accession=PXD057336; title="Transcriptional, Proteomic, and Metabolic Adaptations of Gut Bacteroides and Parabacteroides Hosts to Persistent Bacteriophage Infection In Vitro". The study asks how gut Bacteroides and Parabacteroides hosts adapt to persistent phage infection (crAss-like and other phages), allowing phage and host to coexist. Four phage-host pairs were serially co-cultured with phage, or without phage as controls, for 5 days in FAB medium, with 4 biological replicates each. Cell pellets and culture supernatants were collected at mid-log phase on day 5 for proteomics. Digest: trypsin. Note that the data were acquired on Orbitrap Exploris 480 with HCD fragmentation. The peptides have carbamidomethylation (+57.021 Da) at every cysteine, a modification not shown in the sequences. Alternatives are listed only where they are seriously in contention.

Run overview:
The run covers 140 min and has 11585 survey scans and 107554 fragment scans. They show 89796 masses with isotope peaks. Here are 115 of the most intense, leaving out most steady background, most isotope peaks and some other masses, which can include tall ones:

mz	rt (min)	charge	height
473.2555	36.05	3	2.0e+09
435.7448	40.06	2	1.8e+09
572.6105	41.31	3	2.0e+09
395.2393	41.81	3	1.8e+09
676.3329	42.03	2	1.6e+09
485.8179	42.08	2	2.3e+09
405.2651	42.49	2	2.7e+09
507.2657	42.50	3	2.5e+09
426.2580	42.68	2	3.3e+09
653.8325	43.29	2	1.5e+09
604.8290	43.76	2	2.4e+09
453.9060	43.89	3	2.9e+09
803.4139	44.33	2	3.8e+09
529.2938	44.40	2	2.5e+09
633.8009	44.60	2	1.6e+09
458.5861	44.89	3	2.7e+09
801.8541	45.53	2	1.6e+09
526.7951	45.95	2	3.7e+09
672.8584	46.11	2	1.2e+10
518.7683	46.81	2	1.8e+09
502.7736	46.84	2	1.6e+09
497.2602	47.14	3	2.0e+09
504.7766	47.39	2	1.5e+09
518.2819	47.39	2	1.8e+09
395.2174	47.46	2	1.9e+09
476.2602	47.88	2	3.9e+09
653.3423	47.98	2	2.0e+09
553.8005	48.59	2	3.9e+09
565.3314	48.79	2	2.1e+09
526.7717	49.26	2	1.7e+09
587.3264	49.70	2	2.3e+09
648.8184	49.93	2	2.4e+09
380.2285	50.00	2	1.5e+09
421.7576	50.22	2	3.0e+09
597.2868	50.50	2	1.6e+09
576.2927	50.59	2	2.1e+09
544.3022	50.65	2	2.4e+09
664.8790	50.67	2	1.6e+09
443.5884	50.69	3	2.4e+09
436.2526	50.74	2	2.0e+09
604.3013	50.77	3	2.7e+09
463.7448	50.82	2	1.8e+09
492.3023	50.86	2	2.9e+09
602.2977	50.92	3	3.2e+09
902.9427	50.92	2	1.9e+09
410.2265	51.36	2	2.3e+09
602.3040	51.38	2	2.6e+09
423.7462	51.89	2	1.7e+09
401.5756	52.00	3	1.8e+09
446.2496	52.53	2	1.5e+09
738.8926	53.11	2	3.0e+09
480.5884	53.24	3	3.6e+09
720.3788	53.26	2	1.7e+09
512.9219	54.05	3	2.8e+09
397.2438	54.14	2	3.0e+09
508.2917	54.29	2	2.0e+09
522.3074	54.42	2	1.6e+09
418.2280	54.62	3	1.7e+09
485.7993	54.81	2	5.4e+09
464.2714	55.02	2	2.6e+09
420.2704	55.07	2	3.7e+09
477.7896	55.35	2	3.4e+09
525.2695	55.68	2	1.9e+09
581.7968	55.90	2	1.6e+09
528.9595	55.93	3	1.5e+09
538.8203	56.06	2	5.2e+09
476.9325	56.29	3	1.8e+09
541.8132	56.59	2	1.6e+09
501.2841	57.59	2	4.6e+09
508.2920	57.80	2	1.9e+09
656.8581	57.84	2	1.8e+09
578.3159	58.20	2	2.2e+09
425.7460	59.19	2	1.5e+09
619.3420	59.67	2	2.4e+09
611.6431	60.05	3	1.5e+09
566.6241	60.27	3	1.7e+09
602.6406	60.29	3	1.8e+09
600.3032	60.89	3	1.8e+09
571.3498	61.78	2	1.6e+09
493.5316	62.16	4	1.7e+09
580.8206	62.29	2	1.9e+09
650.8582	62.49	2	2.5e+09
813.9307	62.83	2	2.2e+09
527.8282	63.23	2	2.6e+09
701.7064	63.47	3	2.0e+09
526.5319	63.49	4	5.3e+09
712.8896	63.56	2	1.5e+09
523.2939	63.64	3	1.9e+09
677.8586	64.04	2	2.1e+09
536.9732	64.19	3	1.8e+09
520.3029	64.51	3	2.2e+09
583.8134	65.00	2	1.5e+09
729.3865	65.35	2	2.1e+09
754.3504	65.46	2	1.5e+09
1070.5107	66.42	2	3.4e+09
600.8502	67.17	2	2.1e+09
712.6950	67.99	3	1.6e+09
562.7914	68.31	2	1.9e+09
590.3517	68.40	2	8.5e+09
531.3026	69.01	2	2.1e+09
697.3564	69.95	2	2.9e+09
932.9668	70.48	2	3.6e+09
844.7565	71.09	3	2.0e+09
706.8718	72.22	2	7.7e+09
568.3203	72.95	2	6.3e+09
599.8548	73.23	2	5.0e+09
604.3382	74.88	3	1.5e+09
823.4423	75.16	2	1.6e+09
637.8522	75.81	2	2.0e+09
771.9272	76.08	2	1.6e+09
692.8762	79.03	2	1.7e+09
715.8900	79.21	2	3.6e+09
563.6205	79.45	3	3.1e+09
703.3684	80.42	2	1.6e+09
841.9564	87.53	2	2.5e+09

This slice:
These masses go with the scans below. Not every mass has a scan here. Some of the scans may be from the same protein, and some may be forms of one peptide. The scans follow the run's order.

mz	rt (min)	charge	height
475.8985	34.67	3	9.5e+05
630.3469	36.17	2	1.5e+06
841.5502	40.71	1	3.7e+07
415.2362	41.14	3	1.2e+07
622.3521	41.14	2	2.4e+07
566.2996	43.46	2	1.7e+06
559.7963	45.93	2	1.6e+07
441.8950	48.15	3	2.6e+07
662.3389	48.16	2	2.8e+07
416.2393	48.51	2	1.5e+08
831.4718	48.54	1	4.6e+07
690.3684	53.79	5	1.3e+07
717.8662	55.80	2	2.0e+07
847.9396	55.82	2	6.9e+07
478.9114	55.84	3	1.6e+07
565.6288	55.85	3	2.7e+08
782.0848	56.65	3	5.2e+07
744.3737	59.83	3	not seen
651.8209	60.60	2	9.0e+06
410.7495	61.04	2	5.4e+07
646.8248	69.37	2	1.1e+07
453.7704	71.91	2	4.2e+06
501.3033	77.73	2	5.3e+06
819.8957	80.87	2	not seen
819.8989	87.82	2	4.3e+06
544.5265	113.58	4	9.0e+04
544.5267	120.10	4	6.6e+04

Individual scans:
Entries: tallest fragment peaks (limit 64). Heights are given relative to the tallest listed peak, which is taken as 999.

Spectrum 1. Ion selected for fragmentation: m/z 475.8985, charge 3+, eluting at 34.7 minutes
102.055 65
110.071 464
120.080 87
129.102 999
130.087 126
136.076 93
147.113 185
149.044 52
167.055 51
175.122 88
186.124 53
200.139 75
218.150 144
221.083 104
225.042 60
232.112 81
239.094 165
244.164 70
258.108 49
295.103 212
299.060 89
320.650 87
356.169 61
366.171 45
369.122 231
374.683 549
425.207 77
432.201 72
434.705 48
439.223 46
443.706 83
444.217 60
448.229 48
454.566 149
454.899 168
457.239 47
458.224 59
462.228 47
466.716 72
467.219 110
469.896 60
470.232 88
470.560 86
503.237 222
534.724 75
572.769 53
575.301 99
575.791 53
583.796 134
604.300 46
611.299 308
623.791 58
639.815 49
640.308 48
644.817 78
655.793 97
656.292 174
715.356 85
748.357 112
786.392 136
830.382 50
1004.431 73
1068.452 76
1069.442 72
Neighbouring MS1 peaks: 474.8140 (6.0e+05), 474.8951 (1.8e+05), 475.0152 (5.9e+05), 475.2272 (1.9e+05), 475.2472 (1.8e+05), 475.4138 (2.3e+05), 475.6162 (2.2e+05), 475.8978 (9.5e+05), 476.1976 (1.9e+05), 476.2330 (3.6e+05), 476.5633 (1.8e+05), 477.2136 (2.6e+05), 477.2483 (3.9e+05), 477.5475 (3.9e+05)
Possible peptides:
#1 CVLRGEAHACPR [confident, 99%]
Protein: DNA-binding response regulator (DWX27_21735, A0AAQ0LJW4, Bacteroides intestinalis)
Labelled peaks: [(175.122, "y1"), (432.201, "y3"), (503.237, "y4"), (640.308, "y5"), (320.650, "y5++"), (356.169, "y6++"), (583.796, "y10++"), (715.356, "b6"), (786.392, "b7"), (462.228, "b8++"), (232.112, "a2"), (469.896, "parent-H2O+++"), (470.232, "parent-NH3+++"), (258.108, "internal-GEA"), (102.055, "imm. E"), (110.071, "imm. H")]

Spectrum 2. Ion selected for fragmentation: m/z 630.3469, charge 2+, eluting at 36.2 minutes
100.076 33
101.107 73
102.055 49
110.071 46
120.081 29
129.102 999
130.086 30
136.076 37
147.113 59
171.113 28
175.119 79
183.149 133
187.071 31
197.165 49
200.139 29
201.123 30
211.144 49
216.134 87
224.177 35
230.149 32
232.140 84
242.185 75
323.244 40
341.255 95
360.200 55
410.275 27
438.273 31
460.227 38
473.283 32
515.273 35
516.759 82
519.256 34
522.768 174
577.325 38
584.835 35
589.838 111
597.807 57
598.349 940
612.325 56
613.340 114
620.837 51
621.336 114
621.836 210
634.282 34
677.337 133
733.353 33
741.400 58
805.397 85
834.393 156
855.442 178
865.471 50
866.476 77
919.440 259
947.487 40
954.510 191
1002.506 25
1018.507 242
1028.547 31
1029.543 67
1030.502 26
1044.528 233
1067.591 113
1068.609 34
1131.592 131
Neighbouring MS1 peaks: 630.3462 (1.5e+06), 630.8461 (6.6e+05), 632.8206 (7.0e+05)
Possible peptides:
#1 KLVNQGM[Oxidation]IQGR [confident, 99%]
Protein: Leucine--tRNA ligase (leuS, A0A415NG35, Bacteroides intestinalis)
Labelled peaks: [(175.119, "y1"), (232.140, "y2"), (360.200, "y3"), (473.283, "y4"), (677.337, "y6"), (805.397, "y7"), (919.440, "y8"), (460.227, "y8++"), (1018.507, "y9"), (1131.592, "y10"), (242.185, "b2"), (341.255, "b3"), (1028.547, "b9"), (613.340, "y6-CH4SO"), (741.400, "y7-CH4SO"), (855.442, "y8-CH4SO"), (954.510, "y9-CH4SO"), (1067.591, "y10-CH4SO"), (224.177, "b2-H2O"), (323.244, "b3-H2O"), (438.273, "b4-NH3"), (101.107, "a1"), (598.349, "parent-CH4SO++"), (621.336, "parent-H2O++"), (621.836, "parent-NH3++")]

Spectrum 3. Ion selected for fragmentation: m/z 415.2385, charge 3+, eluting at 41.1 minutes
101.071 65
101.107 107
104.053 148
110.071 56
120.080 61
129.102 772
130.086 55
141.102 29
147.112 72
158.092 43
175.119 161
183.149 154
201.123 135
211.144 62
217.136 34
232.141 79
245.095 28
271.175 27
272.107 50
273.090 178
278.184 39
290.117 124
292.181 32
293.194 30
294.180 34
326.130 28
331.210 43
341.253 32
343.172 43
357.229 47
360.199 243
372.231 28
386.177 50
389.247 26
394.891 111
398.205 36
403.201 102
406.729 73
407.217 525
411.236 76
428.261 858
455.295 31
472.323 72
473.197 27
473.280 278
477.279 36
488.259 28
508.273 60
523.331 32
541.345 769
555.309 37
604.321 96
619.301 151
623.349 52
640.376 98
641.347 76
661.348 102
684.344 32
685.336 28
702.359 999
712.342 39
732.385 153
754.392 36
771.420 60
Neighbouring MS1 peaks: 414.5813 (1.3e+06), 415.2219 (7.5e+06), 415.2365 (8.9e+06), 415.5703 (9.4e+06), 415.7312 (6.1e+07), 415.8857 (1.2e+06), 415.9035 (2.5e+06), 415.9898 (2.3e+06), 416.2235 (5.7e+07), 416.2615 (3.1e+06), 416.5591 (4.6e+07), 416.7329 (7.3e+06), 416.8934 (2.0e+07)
Against scan 2, the neutral mass is about 15.99 Da lighter. The peaks in common include that scan's b3, y1, y2, y3 and y4. Moved by the same mass: that scan's y6 to 661.348.
Possible peptides:
#1 KLVNQGMIQGR [fairly confident, 90%]
Protein: Leucine--tRNA ligase (leuS, A0A415NG35, Bacteroides intestinalis)
Labelled peaks: [(175.119, "y1"), (232.141, "y2"), (360.199, "y3"), (473.280, "y4"), (604.321, "y5"), (661.348, "y6"), (341.253, "b3"), (455.295, "b4"), (292.181, "b5++"), (640.376, "b6"), (771.420, "b7"), (158.092, "y1-NH3"), (343.172, "y3-NH3"), (623.349, "b6-NH3"), (754.392, "b7-NH3"), (101.107, "a1"), (101.071, "imm. Q"), (104.053, "imm. M")]

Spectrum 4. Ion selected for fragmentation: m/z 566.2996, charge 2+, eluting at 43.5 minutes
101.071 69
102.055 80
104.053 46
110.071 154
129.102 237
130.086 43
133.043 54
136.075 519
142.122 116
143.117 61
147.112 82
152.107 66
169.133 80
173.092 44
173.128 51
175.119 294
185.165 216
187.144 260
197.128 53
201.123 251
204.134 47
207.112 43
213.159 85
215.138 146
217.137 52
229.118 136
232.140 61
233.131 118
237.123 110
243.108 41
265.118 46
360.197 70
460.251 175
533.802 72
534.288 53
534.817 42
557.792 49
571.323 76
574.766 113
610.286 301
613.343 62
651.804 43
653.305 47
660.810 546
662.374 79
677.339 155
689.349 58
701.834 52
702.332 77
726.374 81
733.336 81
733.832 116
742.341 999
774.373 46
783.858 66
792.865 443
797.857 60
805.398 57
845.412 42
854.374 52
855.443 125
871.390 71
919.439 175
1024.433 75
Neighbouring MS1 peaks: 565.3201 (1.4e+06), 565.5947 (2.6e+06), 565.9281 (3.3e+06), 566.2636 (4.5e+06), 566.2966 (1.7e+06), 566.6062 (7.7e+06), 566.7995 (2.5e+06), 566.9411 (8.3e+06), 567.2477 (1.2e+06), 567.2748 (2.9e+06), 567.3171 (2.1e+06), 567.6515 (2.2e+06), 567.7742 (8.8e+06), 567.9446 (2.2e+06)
Compared with scan 2, the neutral mass is about 128.09 Da lighter. The peaks in common include scan 2's y1, y2, y3, y6, y7 and y8. Shifted by that mass: scan 2's b3 to 213.159 (b2 here).
Possible peptides:
#1 LVNQGM[Oxidation]IQGR [fairly confident, 90%]
Protein: Leucine--tRNA ligase (leuS, A0A415NG35, Bacteroides intestinalis)
Labelled peaks: [(175.119, "y1"), (232.140, "y2"), (360.197, "y3"), (677.339, "y6"), (805.398, "y7"), (919.439, "y8"), (213.159, "b2"), (613.343, "y6-CH4SO"), (855.443, "y8-CH4SO"), (185.165, "a2"), (557.792, "parent-NH3++"), (101.071, "imm. Q"), (104.053, "imm. M")]

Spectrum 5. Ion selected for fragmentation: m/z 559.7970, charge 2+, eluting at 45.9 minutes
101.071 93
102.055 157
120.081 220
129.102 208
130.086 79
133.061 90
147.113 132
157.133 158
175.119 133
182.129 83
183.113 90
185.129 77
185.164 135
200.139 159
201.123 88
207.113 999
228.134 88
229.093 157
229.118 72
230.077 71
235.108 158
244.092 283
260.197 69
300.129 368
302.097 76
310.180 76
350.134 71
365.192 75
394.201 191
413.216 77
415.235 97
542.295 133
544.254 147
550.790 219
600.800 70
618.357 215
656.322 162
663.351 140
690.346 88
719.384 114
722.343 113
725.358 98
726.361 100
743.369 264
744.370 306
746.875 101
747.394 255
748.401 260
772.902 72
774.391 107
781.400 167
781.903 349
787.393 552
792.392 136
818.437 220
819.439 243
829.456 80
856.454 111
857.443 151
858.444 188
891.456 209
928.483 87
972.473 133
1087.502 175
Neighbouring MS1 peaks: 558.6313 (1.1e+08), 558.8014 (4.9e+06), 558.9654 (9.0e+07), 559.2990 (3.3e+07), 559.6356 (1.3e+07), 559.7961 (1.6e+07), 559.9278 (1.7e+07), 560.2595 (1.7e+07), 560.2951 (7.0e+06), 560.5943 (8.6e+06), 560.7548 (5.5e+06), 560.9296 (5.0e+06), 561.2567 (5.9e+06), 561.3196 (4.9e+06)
Possible peptides:
#1 QVVEAVQMSK [confident, 99%]
Protein: AAA family ATPase (DWZ95_21935, A0A415MWJ2, Bacteroides intestinalis)
Labelled peaks: [(147.113, "y1"), (365.192, "y3"), (663.351, "y6"), (792.392, "y7"), (891.456, "y8"), (228.134, "b2"), (972.473, "b9"), (129.102, "y1-H2O"), (130.086, "y1-NH3"), (774.391, "y7-H2O"), (310.180, "b3-NH3"), (101.071, "a1"), (200.139, "a2"), (550.790, "parent-H2O++"), (102.055, "imm. E")]
Another precursor seems to contribute: IADRAESLAETVRDK (3+, m/z 558.63): b2 185.129, y5 618.357, b7 743.369, y6 747.394, y7 818.437, b8 856.454

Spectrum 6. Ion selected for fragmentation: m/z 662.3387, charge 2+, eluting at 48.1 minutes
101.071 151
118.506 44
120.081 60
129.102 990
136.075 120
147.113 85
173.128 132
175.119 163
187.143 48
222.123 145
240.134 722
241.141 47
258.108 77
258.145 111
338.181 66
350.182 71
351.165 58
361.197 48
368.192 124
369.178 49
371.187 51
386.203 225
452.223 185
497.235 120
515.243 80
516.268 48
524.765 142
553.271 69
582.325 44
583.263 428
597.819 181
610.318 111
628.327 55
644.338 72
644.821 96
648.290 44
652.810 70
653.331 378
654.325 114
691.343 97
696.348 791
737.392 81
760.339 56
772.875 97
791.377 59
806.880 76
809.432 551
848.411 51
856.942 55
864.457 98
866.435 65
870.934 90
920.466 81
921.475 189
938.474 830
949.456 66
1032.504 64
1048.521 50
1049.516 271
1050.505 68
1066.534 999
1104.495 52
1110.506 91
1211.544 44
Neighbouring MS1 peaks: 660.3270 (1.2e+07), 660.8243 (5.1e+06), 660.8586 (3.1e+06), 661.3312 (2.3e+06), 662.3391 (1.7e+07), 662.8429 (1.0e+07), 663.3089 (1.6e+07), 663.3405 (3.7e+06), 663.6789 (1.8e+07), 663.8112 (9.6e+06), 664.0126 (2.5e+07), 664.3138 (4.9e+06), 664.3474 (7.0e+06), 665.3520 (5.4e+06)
Possible peptides:
#1 EKQEILMNYR [confident, 99%]
Protein: Leucine--tRNA ligase (leuS, A0A415NG35, Bacteroides intestinalis)
Labelled peaks: [(175.119, "y1"), (338.181, "y2"), (452.223, "y3"), (583.263, "y4"), (696.348, "y5"), (809.432, "y6"), (938.474, "y7"), (1066.534, "y8"), (597.819, "y9++"), (258.145, "b2"), (386.203, "b3"), (515.243, "b4"), (628.327, "b5"), (920.466, "y7-H2O"), (1048.521, "y8-H2O"), (524.765, "y8-H2O++"), (240.134, "b2-H2O"), (368.192, "b3-H2O"), (369.178, "b3-NH3"), (497.235, "b4-H2O"), (610.318, "b5-H2O"), (653.331, "parent-H2O++"), (258.108, "internal-QE"), (101.071, "imm. Q"), (136.075, "imm. Y")]
Another precursor seems to contribute: ITDEEGGVYVSR (2+, m/z 662.82): y7 737.392, y8 866.435, y10 1110.506, y11 1211.544

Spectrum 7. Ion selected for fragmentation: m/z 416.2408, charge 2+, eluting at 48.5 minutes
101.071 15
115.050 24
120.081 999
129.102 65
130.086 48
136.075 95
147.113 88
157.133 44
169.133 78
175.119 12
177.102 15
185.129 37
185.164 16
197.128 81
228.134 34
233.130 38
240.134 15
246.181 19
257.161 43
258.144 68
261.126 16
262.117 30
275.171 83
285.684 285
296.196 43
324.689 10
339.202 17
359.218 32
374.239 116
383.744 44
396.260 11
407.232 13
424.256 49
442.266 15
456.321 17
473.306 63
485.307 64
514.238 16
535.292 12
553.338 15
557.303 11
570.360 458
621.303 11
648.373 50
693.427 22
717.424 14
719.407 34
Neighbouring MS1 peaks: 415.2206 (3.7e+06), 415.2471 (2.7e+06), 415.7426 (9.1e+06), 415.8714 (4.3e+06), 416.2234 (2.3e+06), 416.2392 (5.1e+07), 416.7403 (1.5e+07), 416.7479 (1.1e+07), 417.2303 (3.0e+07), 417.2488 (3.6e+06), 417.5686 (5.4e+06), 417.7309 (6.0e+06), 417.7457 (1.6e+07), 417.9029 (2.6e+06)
Possible peptides:
#1 GGFPVVQK [confident, 99%]
Protein: Leucine--tRNA ligase (leuS, A0A415NG35, Bacteroides intestinalis)
Labelled peaks: [(147.113, "y1"), (275.171, "y2"), (374.239, "y3"), (473.306, "y4"), (570.360, "y5"), (285.684, "y5++"), (717.424, "y6"), (359.218, "y6++"), (115.050, "b2"), (262.117, "b3"), (557.303, "b6"), (129.102, "y1-H2O"), (130.086, "y1-NH3"), (257.161, "y2-H2O"), (258.144, "y2-NH3"), (553.338, "y5-NH3"), (407.232, "parent-H2O++"), (169.133, "internal-PV-CO"), (197.128, "internal-PV"), (228.134, "internal-VQ"), (296.196, "internal-PVV"), (424.256, "internal-PVVQ"), (101.071, "imm. Q"), (120.081, "imm. F")]

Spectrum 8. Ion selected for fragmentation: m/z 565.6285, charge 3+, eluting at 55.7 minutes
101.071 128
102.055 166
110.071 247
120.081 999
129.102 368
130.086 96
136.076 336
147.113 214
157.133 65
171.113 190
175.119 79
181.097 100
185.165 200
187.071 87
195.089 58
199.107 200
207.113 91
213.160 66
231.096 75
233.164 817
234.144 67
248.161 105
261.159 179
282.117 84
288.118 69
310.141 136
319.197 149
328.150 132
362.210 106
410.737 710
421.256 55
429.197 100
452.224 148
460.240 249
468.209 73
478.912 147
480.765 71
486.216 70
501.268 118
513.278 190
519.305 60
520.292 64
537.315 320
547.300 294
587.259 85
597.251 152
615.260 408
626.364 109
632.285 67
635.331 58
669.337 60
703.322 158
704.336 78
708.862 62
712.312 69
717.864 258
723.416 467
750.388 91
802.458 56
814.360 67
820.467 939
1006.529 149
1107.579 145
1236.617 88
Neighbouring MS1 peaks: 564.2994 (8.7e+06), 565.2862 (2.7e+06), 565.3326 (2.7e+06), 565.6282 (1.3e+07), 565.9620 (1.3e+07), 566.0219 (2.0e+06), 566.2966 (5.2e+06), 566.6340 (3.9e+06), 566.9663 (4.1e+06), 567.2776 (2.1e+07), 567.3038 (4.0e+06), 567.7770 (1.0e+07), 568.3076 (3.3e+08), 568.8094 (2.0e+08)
Possible peptides:
#1 FLPTETGEPPLGHATK [confident, 99%]
Protein: Leucine--tRNA ligase (leuS, A0A415NG35, Bacteroides intestinalis)
Labelled peaks: [(147.113, "y1"), (248.161, "y2"), (319.197, "y3"), (513.278, "y5"), (626.364, "y6"), (723.416, "y7"), (362.210, "y7++"), (820.467, "y8"), (410.737, "y8++"), (1006.529, "y10"), (1107.579, "y11"), (1236.617, "y12"), (669.337, "y13++"), (717.864, "y14++"), (478.912, "y14+++"), (261.159, "b2"), (129.102, "y1-H2O"), (130.086, "y1-NH3"), (802.458, "y8-H2O"), (708.862, "y14-H2O++"), (233.164, "a2"), (171.113, "internal-LG"), (181.097, "internal-PT-H2O"), (187.071, "internal-GE"), (195.089, "internal-GH"), (199.107, "internal-PT"), (231.096, "internal-TE"), (288.118, "internal-ETG"), (310.141, "internal-PTE-H2O"), (328.150, "internal-PTE"), (429.197, "internal-PTET"), (486.216, "internal-PTETG"), (615.260, "internal-PTETGE"), (102.055, "imm. E"), (110.071, "imm. H"), (120.081, "imm. F")]
Another precursor seems to contribute: VIKDFM[Oxidation]IQAGDPESK (3+, m/z 565.29): b2 213.160, y2 234.144, y4 460.240, y6 632.285, y7 703.322, b6 750.388

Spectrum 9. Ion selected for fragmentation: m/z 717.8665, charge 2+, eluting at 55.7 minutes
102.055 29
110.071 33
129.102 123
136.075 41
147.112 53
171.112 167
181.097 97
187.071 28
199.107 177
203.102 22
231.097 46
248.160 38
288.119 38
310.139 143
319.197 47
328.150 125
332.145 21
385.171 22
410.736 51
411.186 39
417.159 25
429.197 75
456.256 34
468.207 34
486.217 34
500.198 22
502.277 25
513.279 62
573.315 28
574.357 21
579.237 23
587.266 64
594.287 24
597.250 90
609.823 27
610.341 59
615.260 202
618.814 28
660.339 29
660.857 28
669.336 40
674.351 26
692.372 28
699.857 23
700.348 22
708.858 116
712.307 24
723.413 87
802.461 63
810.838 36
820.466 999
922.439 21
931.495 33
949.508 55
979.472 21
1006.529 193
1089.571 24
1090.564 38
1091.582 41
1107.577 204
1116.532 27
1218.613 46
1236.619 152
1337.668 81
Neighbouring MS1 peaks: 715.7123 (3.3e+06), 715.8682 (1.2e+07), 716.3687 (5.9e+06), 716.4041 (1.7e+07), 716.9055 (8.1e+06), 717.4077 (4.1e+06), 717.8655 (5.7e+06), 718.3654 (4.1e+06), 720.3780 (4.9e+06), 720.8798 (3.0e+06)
Against scan 8, this peptide measures about 260.15 Da lighter. Recurring here: that scan's y5, y7, y8, y8++, y10, y11, y12 and y13++.
Possible peptides:
#1 PTETGEPPLGHATK [confident, 99%]
Protein: Leucine--tRNA ligase (leuS, A0A415NG35, Bacteroides intestinalis)
Labelled peaks: [(147.112, "y1"), (248.160, "y2"), (319.197, "y3"), (456.256, "y4"), (513.279, "y5"), (723.413, "y7"), (820.466, "y8"), (410.736, "y8++"), (949.508, "y9"), (1006.529, "y10"), (1107.577, "y11"), (1236.619, "y12"), (618.814, "y12++"), (1337.668, "y13"), (669.336, "y13++"), (199.107, "b2"), (328.150, "b3"), (429.197, "b4"), (486.217, "b5"), (615.260, "b6"), (712.307, "b7"), (979.472, "b10"), (1116.532, "b11"), (594.287, "b12++"), (129.102, "y1-H2O"), (802.461, "y8-H2O"), (931.495, "y9-H2O"), (1089.571, "y11-H2O"), (1218.613, "y12-H2O"), (181.097, "b2-H2O"), (310.139, "b3-H2O"), (411.186, "b4-H2O"), (468.207, "b5-H2O"), (597.250, "b6-H2O"), (171.112, "a2"), (587.266, "a6"), (708.858, "parent-H2O++"), (187.071, "internal-GE"), (203.102, "internal-TE-CO"), (231.097, "internal-TE"), (288.119, "internal-ETG"), (332.145, "internal-TET"), (385.171, "internal-TGEP"), (417.159, "internal-ETGE"), (502.277, "internal-PPLGH"), (573.315, "internal-PPLGHA"), (102.055, "imm. E"), (110.071, "imm. H")]

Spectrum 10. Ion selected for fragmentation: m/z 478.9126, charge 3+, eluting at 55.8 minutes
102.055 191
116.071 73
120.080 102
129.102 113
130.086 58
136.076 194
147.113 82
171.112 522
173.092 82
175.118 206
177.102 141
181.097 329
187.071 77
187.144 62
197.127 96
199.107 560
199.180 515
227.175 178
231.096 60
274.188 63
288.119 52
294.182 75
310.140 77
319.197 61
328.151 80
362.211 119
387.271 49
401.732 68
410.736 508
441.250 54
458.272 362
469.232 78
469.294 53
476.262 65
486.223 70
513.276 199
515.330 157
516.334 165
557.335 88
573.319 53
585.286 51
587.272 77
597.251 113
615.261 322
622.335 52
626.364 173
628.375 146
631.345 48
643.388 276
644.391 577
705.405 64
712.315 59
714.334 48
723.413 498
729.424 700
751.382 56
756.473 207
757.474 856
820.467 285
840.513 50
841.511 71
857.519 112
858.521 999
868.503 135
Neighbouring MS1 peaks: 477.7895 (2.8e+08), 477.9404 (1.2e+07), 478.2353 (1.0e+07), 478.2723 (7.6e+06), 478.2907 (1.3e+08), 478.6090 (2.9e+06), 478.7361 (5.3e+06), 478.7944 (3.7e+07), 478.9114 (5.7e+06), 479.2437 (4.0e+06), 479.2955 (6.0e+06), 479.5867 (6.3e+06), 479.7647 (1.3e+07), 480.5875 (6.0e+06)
Same neutral mass as scan 9, at another charge and at about the same time. The peaks in common include scan 9's b6, b7, y1, y3, y5, y7, y8 and y8++.
Possible peptides:
#1 PTETGEPPLGHATK [confident, 99%]
Protein: Leucine--tRNA ligase (leuS, A0A415NG35, Bacteroides intestinalis)
Labelled peaks: [(147.113, "y1"), (319.197, "y3"), (513.276, "y5"), (626.364, "y6"), (723.413, "y7"), (362.211, "y7++"), (820.467, "y8"), (410.736, "y8++"), (199.107, "b2"), (328.151, "b3"), (486.223, "b5"), (615.261, "b6"), (712.315, "b7"), (129.102, "y1-H2O"), (130.086, "y1-NH3"), (116.071, "y2-NH3++"), (705.405, "y7-H2O"), (401.732, "y8-H2O++"), (181.097, "b2-H2O"), (310.140, "b3-H2O"), (597.251, "b6-H2O"), (585.286, "b12-H2O++"), (171.112, "a2"), (288.119, "internal-ETG"), (476.262, "internal-PLGHA"), (102.055, "imm. E")]

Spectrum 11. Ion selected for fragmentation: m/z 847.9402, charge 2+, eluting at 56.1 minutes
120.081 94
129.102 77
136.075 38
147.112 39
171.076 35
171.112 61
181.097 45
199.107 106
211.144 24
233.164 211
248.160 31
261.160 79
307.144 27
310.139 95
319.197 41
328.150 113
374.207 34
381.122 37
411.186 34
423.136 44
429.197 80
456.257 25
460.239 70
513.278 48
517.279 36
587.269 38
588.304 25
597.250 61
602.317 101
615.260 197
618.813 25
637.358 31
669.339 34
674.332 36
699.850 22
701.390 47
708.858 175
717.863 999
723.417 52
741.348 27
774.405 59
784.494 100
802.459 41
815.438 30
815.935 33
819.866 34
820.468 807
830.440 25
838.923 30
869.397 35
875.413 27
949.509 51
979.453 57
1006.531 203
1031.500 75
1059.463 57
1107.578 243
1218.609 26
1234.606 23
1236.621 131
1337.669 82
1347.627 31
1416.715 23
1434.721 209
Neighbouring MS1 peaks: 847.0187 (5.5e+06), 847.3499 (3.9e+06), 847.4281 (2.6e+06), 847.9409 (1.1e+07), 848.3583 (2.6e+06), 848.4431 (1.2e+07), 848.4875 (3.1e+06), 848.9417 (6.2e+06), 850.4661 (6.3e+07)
The same neutral mass as scan 8, in a different charge state and at about the same time. Shared peaks include that scan's y5, y7, y8, y10, y11, y12, y13++ and y14++.
Possible peptides:
#1 FLPTETGEPPLGHATK [confident, 99%]
Protein: Leucine--tRNA ligase (leuS, A0A415NG35, Bacteroides intestinalis)
Labelled peaks: [(147.112, "y1"), (248.160, "y2"), (319.197, "y3"), (456.257, "y4"), (513.278, "y5"), (723.417, "y7"), (820.468, "y8"), (949.509, "y9"), (1006.531, "y10"), (1107.578, "y11"), (1236.621, "y12"), (618.813, "y12++"), (1337.669, "y13"), (669.339, "y13++"), (1434.721, "y14"), (717.863, "y14++"), (774.405, "y15++"), (261.160, "b2"), (588.304, "b5"), (875.413, "b8"), (129.102, "y1-H2O"), (802.459, "y8-H2O"), (1218.609, "y12-H2O"), (1416.715, "y14-H2O"), (708.858, "y14-H2O++"), (233.164, "a2"), (171.112, "internal-LG"), (181.097, "internal-PT-H2O"), (199.107, "internal-PT"), (211.144, "internal-LP"), (310.139, "internal-PTE-H2O"), (328.150, "internal-PTE"), (429.197, "internal-PTET"), (615.260, "internal-PTETGE"), (120.081, "imm. F")]

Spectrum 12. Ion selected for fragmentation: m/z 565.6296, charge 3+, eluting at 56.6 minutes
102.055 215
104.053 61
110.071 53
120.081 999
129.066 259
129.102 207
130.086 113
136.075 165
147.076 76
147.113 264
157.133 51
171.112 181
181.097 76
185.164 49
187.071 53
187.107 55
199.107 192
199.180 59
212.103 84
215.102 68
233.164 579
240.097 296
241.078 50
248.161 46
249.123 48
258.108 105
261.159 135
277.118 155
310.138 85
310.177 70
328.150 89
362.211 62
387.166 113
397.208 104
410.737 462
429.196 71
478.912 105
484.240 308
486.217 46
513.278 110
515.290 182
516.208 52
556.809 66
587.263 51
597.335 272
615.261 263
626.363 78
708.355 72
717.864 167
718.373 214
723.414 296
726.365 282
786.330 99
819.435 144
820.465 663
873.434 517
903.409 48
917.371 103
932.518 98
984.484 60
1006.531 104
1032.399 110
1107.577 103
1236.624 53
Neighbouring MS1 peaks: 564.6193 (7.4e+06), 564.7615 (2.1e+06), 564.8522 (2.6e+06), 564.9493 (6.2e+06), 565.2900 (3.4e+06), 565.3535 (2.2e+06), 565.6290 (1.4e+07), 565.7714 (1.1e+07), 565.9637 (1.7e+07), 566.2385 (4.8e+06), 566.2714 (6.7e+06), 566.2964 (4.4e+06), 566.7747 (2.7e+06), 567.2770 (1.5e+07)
The same neutral mass as scan 11, in a different charge state and at about the same time. Recurring here: that scan's y2, y5, y7, y8, y10, y11, y12 and y14++.
Possible peptides:
#1 FLPTETGEPPLGHATK [confident, 99%]
Protein: Leucine--tRNA ligase (leuS, A0A415NG35, Bacteroides intestinalis)
Labelled peaks: [(147.113, "y1"), (248.161, "y2"), (513.278, "y5"), (626.363, "y6"), (723.414, "y7"), (362.211, "y7++"), (820.465, "y8"), (410.737, "y8++"), (1006.531, "y10"), (1107.577, "y11"), (1236.624, "y12"), (717.864, "y14++"), (478.912, "y14+++"), (261.159, "b2"), (129.102, "y1-H2O"), (130.086, "y1-NH3"), (233.164, "a2"), (171.112, "internal-LG"), (181.097, "internal-PT-H2O"), (187.071, "internal-GE"), (199.107, "internal-PT"), (310.138, "internal-PTE-H2O"), (328.150, "internal-PTE"), (429.196, "internal-PTET"), (486.217, "internal-PTETG"), (615.261, "internal-PTETGE"), (102.055, "imm. E"), (110.071, "imm. H"), (120.081, "imm. F")]
Another precursor seems to contribute: EQFELSSYK (2+, m/z 565.77): b2 258.108, y2 310.177, y3 397.208, y4 484.240, y6 726.365, y7 873.434

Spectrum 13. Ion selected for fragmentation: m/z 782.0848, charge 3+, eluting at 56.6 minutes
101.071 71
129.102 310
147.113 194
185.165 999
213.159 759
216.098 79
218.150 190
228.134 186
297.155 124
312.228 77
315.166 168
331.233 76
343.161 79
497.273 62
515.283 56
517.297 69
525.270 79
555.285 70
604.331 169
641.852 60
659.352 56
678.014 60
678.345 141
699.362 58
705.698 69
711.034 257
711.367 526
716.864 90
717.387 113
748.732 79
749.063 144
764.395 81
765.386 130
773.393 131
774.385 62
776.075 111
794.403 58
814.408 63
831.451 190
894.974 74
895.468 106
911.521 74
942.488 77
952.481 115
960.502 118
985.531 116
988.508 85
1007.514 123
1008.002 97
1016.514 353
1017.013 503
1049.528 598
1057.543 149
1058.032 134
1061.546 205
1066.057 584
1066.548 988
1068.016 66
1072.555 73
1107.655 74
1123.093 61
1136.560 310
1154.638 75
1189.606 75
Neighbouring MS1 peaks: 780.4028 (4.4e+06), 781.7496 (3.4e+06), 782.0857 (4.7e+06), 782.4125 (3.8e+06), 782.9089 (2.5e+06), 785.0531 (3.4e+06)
Possible peptides:
#1 VIVGADKIDDKQTENLSGEIAK isolated at M+1 [fairly confident, 90%]
Protein: Ribonuclease Y (rny, A0A139KXS6, Bacteroides intestinalis)
Labelled peaks: [(147.113, "y1"), (218.150, "y2"), (331.233, "y3"), (517.297, "y5"), (604.331, "y6"), (831.451, "y8"), (960.502, "y9"), (1061.546, "y10"), (1189.606, "y11"), (659.352, "y12++"), (716.864, "y13++"), (774.385, "y14++"), (894.974, "y16++"), (952.481, "y17++"), (1016.514, "y19++"), (678.014, "y19+++"), (1066.057, "y20++"), (711.034, "y20+++"), (748.732, "y21+++"), (213.159, "b2"), (312.228, "b3"), (911.521, "b9"), (1154.638, "b11"), (641.852, "b12++"), (942.488, "b18++"), (129.102, "y1-H2O"), (1007.514, "y19-H2O++"), (1008.002, "y19-NH3++"), (1057.543, "y20-NH3++"), (185.165, "a2"), (776.075, "parent-NH3+++"), (343.161, "internal-VGAD"), (101.071, "imm. Q"), (678.345, "y19+++ isotope"), (711.367, "y20+++ isotope"), (749.063, "y21+++ isotope"), (895.468, "y16++ isotope"), (1017.013, "y19++ isotope")]
Another precursor seems to contribute: LNSLSPSATLAM[Oxidation]SQK (2+, m/z 782.40): b2 228.134, b3 315.166, b5 515.283, b7 699.362, y7 794.403, y10 1049.528, y11 1136.560

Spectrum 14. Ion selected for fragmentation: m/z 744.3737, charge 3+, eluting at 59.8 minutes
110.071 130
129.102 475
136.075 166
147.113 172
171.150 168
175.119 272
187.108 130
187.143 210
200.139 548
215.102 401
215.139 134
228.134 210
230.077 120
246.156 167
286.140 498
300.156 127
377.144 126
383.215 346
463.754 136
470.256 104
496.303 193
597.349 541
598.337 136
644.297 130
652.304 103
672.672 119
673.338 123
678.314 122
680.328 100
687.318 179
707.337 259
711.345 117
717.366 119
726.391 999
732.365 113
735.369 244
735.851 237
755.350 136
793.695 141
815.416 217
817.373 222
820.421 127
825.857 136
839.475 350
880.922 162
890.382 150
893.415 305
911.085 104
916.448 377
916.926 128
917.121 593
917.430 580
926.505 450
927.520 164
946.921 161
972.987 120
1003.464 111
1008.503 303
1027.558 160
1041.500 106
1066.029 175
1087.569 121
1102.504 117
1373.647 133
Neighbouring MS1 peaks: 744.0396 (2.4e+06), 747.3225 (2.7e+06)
Possible peptides:
#1 VDALAMKEEDTTSLETLHAR isolated at M+1 [confident, 99%]
Protein: AAA family ATPase (DWZ95_21935, A0A415MWJ2, Bacteroides intestinalis)
Labelled peaks: [(175.119, "y1"), (246.156, "y2"), (383.215, "y3"), (496.303, "y4"), (597.349, "y5"), (726.391, "y6"), (839.475, "y7"), (926.505, "y8"), (463.754, "y8++"), (1027.558, "y9"), (815.416, "y14++"), (880.922, "y15++"), (916.448, "y16++"), (972.987, "y17++"), (1008.503, "y18++"), (672.672, "y18+++"), (1066.029, "y19++"), (215.102, "b2"), (286.140, "b3"), (470.256, "b5"), (1102.504, "b10"), (817.373, "b15++"), (678.314, "y12-NH3++"), (644.297, "b12-NH3++"), (1373.647, "b13-H2O"), (687.318, "b13-H2O++"), (187.108, "a2"), (187.143, "internal-TL-CO"), (215.139, "internal-TL"), (300.156, "internal-DAL"), (110.071, "imm. H")]

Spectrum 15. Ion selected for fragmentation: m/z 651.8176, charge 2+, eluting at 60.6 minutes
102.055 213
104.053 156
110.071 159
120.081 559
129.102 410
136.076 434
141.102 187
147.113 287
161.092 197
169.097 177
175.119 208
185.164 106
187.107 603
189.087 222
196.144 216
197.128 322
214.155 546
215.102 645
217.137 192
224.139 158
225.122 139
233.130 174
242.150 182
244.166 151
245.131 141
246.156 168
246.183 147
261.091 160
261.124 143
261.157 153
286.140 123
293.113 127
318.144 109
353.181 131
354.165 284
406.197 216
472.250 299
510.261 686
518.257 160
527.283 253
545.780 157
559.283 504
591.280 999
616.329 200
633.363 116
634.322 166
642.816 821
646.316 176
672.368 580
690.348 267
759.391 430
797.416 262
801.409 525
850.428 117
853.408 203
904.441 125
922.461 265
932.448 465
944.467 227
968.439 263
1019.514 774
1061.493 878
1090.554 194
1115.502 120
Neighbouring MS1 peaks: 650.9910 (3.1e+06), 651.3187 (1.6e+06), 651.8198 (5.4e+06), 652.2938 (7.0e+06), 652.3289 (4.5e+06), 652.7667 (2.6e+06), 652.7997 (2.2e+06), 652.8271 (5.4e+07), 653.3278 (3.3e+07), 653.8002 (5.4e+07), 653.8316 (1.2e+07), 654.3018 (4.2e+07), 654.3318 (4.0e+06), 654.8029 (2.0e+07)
Possible peptides:
#1 QIEMELSPEAR [confident, 99%]
Protein: AAA family ATPase (DWZ95_21935, A0A415MWJ2, Bacteroides intestinalis)
Labelled peaks: [(175.119, "y1"), (246.156, "y2"), (472.250, "y4"), (559.283, "y5"), (672.368, "y6"), (801.409, "y7"), (932.448, "y8"), (1061.493, "y9"), (242.150, "b2"), (224.139, "b2-H2O"), (225.122, "b2-NH3"), (353.181, "b3-H2O"), (354.165, "b3-NH3"), (214.155, "a2"), (642.816, "parent-H2O++"), (102.055, "imm. E"), (104.053, "imm. M")]
Another precursor seems to contribute: TSFDYVPEM[Oxidation]AK (2+, m/z 652.29): y1 147.113, b2 189.087, y5 591.280, y6 690.348, y7 853.408, y8 968.439, y9 1115.502

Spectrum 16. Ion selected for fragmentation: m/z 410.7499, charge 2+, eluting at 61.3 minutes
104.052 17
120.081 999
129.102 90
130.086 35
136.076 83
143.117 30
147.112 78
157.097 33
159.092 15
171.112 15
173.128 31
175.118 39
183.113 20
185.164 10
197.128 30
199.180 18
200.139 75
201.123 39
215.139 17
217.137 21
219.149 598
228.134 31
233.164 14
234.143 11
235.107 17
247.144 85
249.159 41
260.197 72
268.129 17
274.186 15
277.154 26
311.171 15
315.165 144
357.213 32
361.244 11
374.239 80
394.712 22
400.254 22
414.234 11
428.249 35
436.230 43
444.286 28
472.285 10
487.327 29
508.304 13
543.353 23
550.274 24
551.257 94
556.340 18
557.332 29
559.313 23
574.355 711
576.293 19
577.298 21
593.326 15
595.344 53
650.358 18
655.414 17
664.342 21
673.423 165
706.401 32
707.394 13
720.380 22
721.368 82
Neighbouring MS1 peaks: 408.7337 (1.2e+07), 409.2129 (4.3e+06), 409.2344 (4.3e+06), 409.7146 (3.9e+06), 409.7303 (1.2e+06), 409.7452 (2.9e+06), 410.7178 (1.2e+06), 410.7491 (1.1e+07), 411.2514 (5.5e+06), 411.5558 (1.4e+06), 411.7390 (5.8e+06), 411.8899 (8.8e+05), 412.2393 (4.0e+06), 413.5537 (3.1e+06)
Possible peptides:
#1 FVSLNLK [confident, 99%]
Protein: Leucine--tRNA ligase (leuS, A0A415NG35, Bacteroides intestinalis)
Labelled peaks: [(147.112, "y1"), (260.197, "y2"), (374.239, "y3"), (487.327, "y4"), (574.355, "y5"), (673.423, "y6"), (247.144, "b2"), (129.102, "y1-H2O"), (130.086, "y1-NH3"), (357.213, "y3-NH3"), (556.340, "y5-H2O"), (557.332, "y5-NH3"), (655.414, "y6-H2O"), (219.149, "a2"), (173.128, "internal-SL-CO"), (183.113, "internal-SL-H2O"), (200.139, "internal-LN-CO"), (201.123, "internal-SL"), (228.134, "internal-LN"), (315.165, "internal-SLN"), (414.234, "internal-VSLN"), (428.249, "internal-SLNL"), (120.081, "imm. F")]

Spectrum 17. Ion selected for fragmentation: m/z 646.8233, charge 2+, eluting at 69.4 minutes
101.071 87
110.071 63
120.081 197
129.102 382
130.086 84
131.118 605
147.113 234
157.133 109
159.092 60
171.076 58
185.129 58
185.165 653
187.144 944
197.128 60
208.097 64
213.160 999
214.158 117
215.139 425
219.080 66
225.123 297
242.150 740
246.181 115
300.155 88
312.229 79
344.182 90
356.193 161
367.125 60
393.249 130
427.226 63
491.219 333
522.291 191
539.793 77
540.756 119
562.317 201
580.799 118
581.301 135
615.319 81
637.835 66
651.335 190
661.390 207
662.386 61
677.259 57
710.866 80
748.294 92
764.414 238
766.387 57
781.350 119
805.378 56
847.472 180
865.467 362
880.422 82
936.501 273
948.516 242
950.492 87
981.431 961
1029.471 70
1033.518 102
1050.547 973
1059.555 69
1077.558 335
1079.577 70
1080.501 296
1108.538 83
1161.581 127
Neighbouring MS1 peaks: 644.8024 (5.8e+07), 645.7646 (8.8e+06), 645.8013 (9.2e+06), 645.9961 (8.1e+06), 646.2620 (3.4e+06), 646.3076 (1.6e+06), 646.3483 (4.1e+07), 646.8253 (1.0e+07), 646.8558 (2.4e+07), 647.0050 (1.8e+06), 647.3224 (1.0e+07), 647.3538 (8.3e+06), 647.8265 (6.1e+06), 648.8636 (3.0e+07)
Possible peptides:
#1 AIDLVDEAGAYR [fairly confident, 90%]
Protein: AAA family ATPase (DWZ95_21935, A0A415MWJ2, Bacteroides intestinalis)
Labelled peaks: [(781.350, "y7"), (880.422, "y8"), (1108.538, "y10"), (185.129, "b2"), (300.155, "b3"), (157.133, "a2")]
Another precursor seems to contribute: TLETWVTQSVK (2+, m/z 646.35): y1 147.113, b2 215.139, y2 246.181, b3 344.182, y6 661.390, y7 847.472, y8 948.516, y9 1077.558

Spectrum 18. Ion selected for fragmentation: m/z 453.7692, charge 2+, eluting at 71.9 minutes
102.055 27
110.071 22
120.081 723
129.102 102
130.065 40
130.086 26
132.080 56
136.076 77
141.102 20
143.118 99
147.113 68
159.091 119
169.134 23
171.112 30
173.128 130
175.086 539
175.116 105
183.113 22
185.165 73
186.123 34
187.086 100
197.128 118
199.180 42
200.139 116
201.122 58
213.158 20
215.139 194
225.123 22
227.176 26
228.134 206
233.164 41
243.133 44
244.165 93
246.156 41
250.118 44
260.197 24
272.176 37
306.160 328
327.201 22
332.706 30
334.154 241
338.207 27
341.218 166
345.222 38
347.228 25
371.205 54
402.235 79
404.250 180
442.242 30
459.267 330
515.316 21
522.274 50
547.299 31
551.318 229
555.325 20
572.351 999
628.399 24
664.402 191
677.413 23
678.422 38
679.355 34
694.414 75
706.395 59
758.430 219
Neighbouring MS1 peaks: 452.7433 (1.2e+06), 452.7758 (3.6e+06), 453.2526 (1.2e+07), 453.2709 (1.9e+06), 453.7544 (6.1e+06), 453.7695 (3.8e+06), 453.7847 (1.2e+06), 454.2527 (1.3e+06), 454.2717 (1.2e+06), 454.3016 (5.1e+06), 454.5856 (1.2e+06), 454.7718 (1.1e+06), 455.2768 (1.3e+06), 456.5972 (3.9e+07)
Possible peptides:
#1 EILFGSLK [confident, 99%]
Protein: AAA family ATPase (DWZ95_21935, A0A415MWJ2, Bacteroides intestinalis)
Labelled peaks: [(147.113, "y1"), (260.197, "y2"), (347.228, "y3"), (404.250, "y4"), (551.318, "y5"), (664.402, "y6"), (332.706, "y6++"), (243.133, "b2"), (129.102, "y1-H2O"), (130.086, "y1-NH3"), (225.123, "b2-H2O"), (338.207, "b3-H2O"), (102.055, "a1"), (215.139, "a2"), (120.081, "imm. F")]

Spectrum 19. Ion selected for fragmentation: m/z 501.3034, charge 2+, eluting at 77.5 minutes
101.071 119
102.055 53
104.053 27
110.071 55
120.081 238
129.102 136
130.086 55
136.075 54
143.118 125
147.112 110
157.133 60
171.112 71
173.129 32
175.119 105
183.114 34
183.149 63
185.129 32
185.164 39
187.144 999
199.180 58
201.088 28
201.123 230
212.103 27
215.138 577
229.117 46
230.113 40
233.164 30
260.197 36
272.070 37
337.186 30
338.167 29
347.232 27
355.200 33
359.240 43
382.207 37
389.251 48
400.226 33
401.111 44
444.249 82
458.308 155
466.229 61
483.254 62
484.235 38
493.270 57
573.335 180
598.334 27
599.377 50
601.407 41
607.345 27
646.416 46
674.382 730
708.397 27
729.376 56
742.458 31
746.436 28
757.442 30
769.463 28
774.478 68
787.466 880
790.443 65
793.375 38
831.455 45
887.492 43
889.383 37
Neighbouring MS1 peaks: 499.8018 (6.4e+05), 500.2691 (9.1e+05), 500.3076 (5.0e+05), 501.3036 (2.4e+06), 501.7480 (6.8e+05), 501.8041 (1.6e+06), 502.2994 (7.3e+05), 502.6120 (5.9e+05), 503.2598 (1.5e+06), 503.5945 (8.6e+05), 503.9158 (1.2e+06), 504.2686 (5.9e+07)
Possible peptides:
#1 TLITDVLAR [confident, 99%]
Protein: AAA family ATPase (DWZ95_21935, A0A415MWJ2, Bacteroides intestinalis)
Labelled peaks: [(175.119, "y1"), (359.240, "y3"), (458.308, "y4"), (573.335, "y5"), (674.382, "y6"), (787.466, "y7"), (215.138, "b2"), (769.463, "y7-H2O"), (187.144, "a2"), (157.133, "internal-LA-CO"), (185.129, "internal-LA")]

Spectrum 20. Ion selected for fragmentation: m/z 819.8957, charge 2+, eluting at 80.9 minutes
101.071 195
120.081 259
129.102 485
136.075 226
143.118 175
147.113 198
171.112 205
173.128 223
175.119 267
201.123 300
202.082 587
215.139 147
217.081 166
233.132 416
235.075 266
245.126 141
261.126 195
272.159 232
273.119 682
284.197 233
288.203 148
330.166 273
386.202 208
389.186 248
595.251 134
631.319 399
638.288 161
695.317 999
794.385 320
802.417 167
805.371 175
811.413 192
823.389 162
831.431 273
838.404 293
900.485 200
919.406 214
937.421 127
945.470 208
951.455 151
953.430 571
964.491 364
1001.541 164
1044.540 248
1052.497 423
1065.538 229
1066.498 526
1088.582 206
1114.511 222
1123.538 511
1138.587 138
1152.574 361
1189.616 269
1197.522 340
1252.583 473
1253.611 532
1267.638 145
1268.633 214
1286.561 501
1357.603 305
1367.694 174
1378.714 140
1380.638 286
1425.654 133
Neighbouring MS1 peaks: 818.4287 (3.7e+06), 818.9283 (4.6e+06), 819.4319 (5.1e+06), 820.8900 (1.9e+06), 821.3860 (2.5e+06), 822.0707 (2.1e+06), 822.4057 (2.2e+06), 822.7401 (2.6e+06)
Possible peptides:
#1 SM[Oxidation]FNVVNPDMIVEK [fairly confident, 90%]
Protein: Leucine--tRNA ligase (leuS, A0A415NG35, Bacteroides intestinalis)
Labelled peaks: [(147.113, "y1"), (831.431, "y7"), (945.470, "y8"), (1044.540, "y9"), (235.075, "b2"), (595.251, "b5"), (129.102, "y1-H2O"), (120.081, "imm. F")]
Another precursor seems to contribute: M[Oxidation]LQEAVDSLFDNSR (2+, m/z 820.88): y1 175.119, b2 261.126, b3 389.186, y5 638.288, y7 838.404, y8 953.430, y9 1052.497, y10 1123.538, y11 1252.583, y12 1380.638

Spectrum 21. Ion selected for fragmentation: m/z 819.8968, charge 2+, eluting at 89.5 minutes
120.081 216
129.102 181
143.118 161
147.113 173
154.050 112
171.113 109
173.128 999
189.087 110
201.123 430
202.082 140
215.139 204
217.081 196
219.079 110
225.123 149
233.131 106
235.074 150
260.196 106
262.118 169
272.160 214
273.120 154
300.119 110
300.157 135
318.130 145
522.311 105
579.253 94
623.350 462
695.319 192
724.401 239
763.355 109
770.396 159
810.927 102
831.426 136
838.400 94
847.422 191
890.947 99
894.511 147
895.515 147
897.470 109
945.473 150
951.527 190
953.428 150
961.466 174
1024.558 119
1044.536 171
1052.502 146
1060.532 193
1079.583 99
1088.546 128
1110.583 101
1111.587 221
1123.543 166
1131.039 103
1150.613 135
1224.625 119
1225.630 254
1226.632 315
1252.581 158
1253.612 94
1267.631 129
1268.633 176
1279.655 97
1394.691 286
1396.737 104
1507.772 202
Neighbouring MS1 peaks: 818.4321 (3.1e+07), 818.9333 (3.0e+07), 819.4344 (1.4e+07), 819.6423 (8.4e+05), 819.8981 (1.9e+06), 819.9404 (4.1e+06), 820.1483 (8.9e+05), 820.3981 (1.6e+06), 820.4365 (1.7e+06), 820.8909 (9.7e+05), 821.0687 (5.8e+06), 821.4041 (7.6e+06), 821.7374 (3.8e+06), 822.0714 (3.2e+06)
Possible peptides:
#1 SMFNVVNPDM[Oxidation]IVEK [fairly confident, 85%]
Protein: Leucine--tRNA ligase (leuS, A0A415NG35, Bacteroides intestinalis)
Labelled peaks: [(147.113, "y1"), (847.422, "y7"), (961.466, "y8"), (1060.532, "y9"), (219.079, "b2"), (579.253, "b5"), (129.102, "y1-H2O"), (897.470, "y8-CH4SO"), (120.081, "imm. F")]

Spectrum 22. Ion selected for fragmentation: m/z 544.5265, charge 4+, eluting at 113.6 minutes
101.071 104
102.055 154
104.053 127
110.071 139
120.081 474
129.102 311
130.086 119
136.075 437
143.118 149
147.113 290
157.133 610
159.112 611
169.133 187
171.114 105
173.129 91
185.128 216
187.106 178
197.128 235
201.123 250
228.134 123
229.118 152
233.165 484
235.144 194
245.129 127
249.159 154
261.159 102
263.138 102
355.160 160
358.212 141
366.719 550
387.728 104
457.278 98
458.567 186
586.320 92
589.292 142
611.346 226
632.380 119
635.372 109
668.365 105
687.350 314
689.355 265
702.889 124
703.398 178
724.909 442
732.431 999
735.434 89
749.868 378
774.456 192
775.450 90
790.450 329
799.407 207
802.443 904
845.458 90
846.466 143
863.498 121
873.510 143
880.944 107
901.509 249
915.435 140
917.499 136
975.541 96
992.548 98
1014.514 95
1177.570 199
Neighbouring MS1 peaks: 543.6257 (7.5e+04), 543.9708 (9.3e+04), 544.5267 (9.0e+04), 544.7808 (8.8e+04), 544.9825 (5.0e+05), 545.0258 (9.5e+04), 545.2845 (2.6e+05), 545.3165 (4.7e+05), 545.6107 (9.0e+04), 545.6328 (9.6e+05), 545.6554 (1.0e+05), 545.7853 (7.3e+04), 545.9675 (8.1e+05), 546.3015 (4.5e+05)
Possible peptides:
#1 SVDLYVGGTEHATGHLIYSR [fairly confident, 90%]
Protein: Leucine--tRNA ligase (leuS, A0A415NG35, Bacteroides intestinalis)
Labelled peaks: [(845.458, "y7"), (749.868, "y14++"), (799.407, "y15++"), (880.944, "y16++"), (187.106, "b2"), (159.112, "a2"), (102.055, "imm. E"), (110.071, "imm. H"), (136.075, "imm. Y")]

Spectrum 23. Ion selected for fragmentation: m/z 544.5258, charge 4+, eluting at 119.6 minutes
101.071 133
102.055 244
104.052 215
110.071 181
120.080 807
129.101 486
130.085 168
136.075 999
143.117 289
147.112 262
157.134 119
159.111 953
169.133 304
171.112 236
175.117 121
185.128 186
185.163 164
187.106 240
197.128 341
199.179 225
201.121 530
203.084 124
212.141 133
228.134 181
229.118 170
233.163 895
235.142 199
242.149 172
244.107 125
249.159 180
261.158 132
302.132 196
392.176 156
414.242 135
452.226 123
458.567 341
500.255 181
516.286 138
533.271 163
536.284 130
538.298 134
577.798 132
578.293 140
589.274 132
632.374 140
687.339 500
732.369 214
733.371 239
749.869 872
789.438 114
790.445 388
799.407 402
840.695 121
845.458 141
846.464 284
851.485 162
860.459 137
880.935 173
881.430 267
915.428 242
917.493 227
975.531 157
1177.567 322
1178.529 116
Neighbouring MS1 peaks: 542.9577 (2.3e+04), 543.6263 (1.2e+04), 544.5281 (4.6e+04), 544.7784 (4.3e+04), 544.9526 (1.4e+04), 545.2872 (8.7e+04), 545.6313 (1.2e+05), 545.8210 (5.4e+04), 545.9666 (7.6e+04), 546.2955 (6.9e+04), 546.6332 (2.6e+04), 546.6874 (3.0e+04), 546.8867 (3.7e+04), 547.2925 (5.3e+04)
Same precursor as scan 22, but 6 min later. The peaks in common include that scan's b2, y7, y14++, y15++ and y16++.
Possible peptides:
#1 SVDLYVGGTEHATGHLIYSR [fairly confident, 90%]
Protein: Leucine--tRNA ligase (leuS, A0A415NG35, Bacteroides intestinalis)
Labelled peaks: [(175.117, "y1"), (538.298, "y4"), (845.458, "y7"), (577.798, "y10++"), (749.869, "y14++"), (500.255, "y14+++"), (799.407, "y15++"), (533.271, "y15+++"), (880.935, "y16++"), (187.106, "b2"), (302.132, "b3"), (578.293, "b5"), (159.111, "a2"), (392.176, "internal-DLY"), (102.055, "imm. E"), (110.071, "imm. H"), (136.075, "imm. Y"), (881.430, "y16++ isotope")]

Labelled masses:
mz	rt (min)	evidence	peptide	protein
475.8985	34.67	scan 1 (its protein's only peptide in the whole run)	CVLRGEAHACPR	DNA-binding response regulator (A0AAQ0LJW4) (rests on one peptide)
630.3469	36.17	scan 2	KLVNQGM[Oxidation]IQGR	leuS
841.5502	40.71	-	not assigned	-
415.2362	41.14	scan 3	KLVNQGMIQGR	leuS
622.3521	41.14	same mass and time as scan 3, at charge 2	KLVNQGMIQGR	leuS
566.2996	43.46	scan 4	LVNQGM[Oxidation]IQGR	leuS
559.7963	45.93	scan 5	QVVEAVQMSK	AAA family ATPase (A0A415MWJ2)
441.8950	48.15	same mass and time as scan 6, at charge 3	EKQEILMNYR	leuS
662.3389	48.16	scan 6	EKQEILMNYR	leuS
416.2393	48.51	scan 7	GGFPVVQK	leuS
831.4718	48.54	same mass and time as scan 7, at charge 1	GGFPVVQK	leuS
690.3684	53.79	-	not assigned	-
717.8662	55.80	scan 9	PTETGEPPLGHATK	leuS
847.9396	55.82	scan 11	FLPTETGEPPLGHATK	leuS
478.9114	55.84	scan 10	PTETGEPPLGHATK	leuS
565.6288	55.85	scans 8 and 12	FLPTETGEPPLGHATK	leuS
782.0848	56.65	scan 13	VIVGADKIDDKQTENLSGEIAK isolated at M+1	rny
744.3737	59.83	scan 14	VDALAMKEEDTTSLETLHAR isolated at M+1	AAA family ATPase (A0A415MWJ2)
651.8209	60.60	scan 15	QIEMELSPEAR	AAA family ATPase (A0A415MWJ2)
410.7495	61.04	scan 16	FVSLNLK	leuS
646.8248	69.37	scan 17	AIDLVDEAGAYR	AAA family ATPase (A0A415MWJ2)
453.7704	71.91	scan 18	EILFGSLK	AAA family ATPase (A0A415MWJ2)
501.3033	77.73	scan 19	TLITDVLAR	AAA family ATPase (A0A415MWJ2)
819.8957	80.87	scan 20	SM[Oxidation]FNVVNPDMIVEK	leuS
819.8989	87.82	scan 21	SMFNVVNPDM[Oxidation]IVEK	leuS
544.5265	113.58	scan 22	SVDLYVGGTEHATGHLIYSR	leuS
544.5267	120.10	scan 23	SVDLYVGGTEHATGHLIYSR	leuS

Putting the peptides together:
- Scans 2, 3, 4, 6, 7, 8, 9, 10, 11, 12, 16, 20, 21, 22 and 23: 9 peptides of Leucine--tRNA ligase (leuS, A0A415NG35, Bacteroides intestinalis). These scans cover residues 194-203, 235-242, 521-536, 598-617, 637-647, 660-666 and 722-735 of its 945 residues.
- Scans 5, 14, 15, 17, 18 and 19: 6 peptides of AAA family ATPase (DWZ95_21935, A0A415MWJ2, Bacteroides intestinalis). These scans cover residues 392-403, 418-426, 430-449, 463-472, 672-682 and 714-721 of its 742 residues.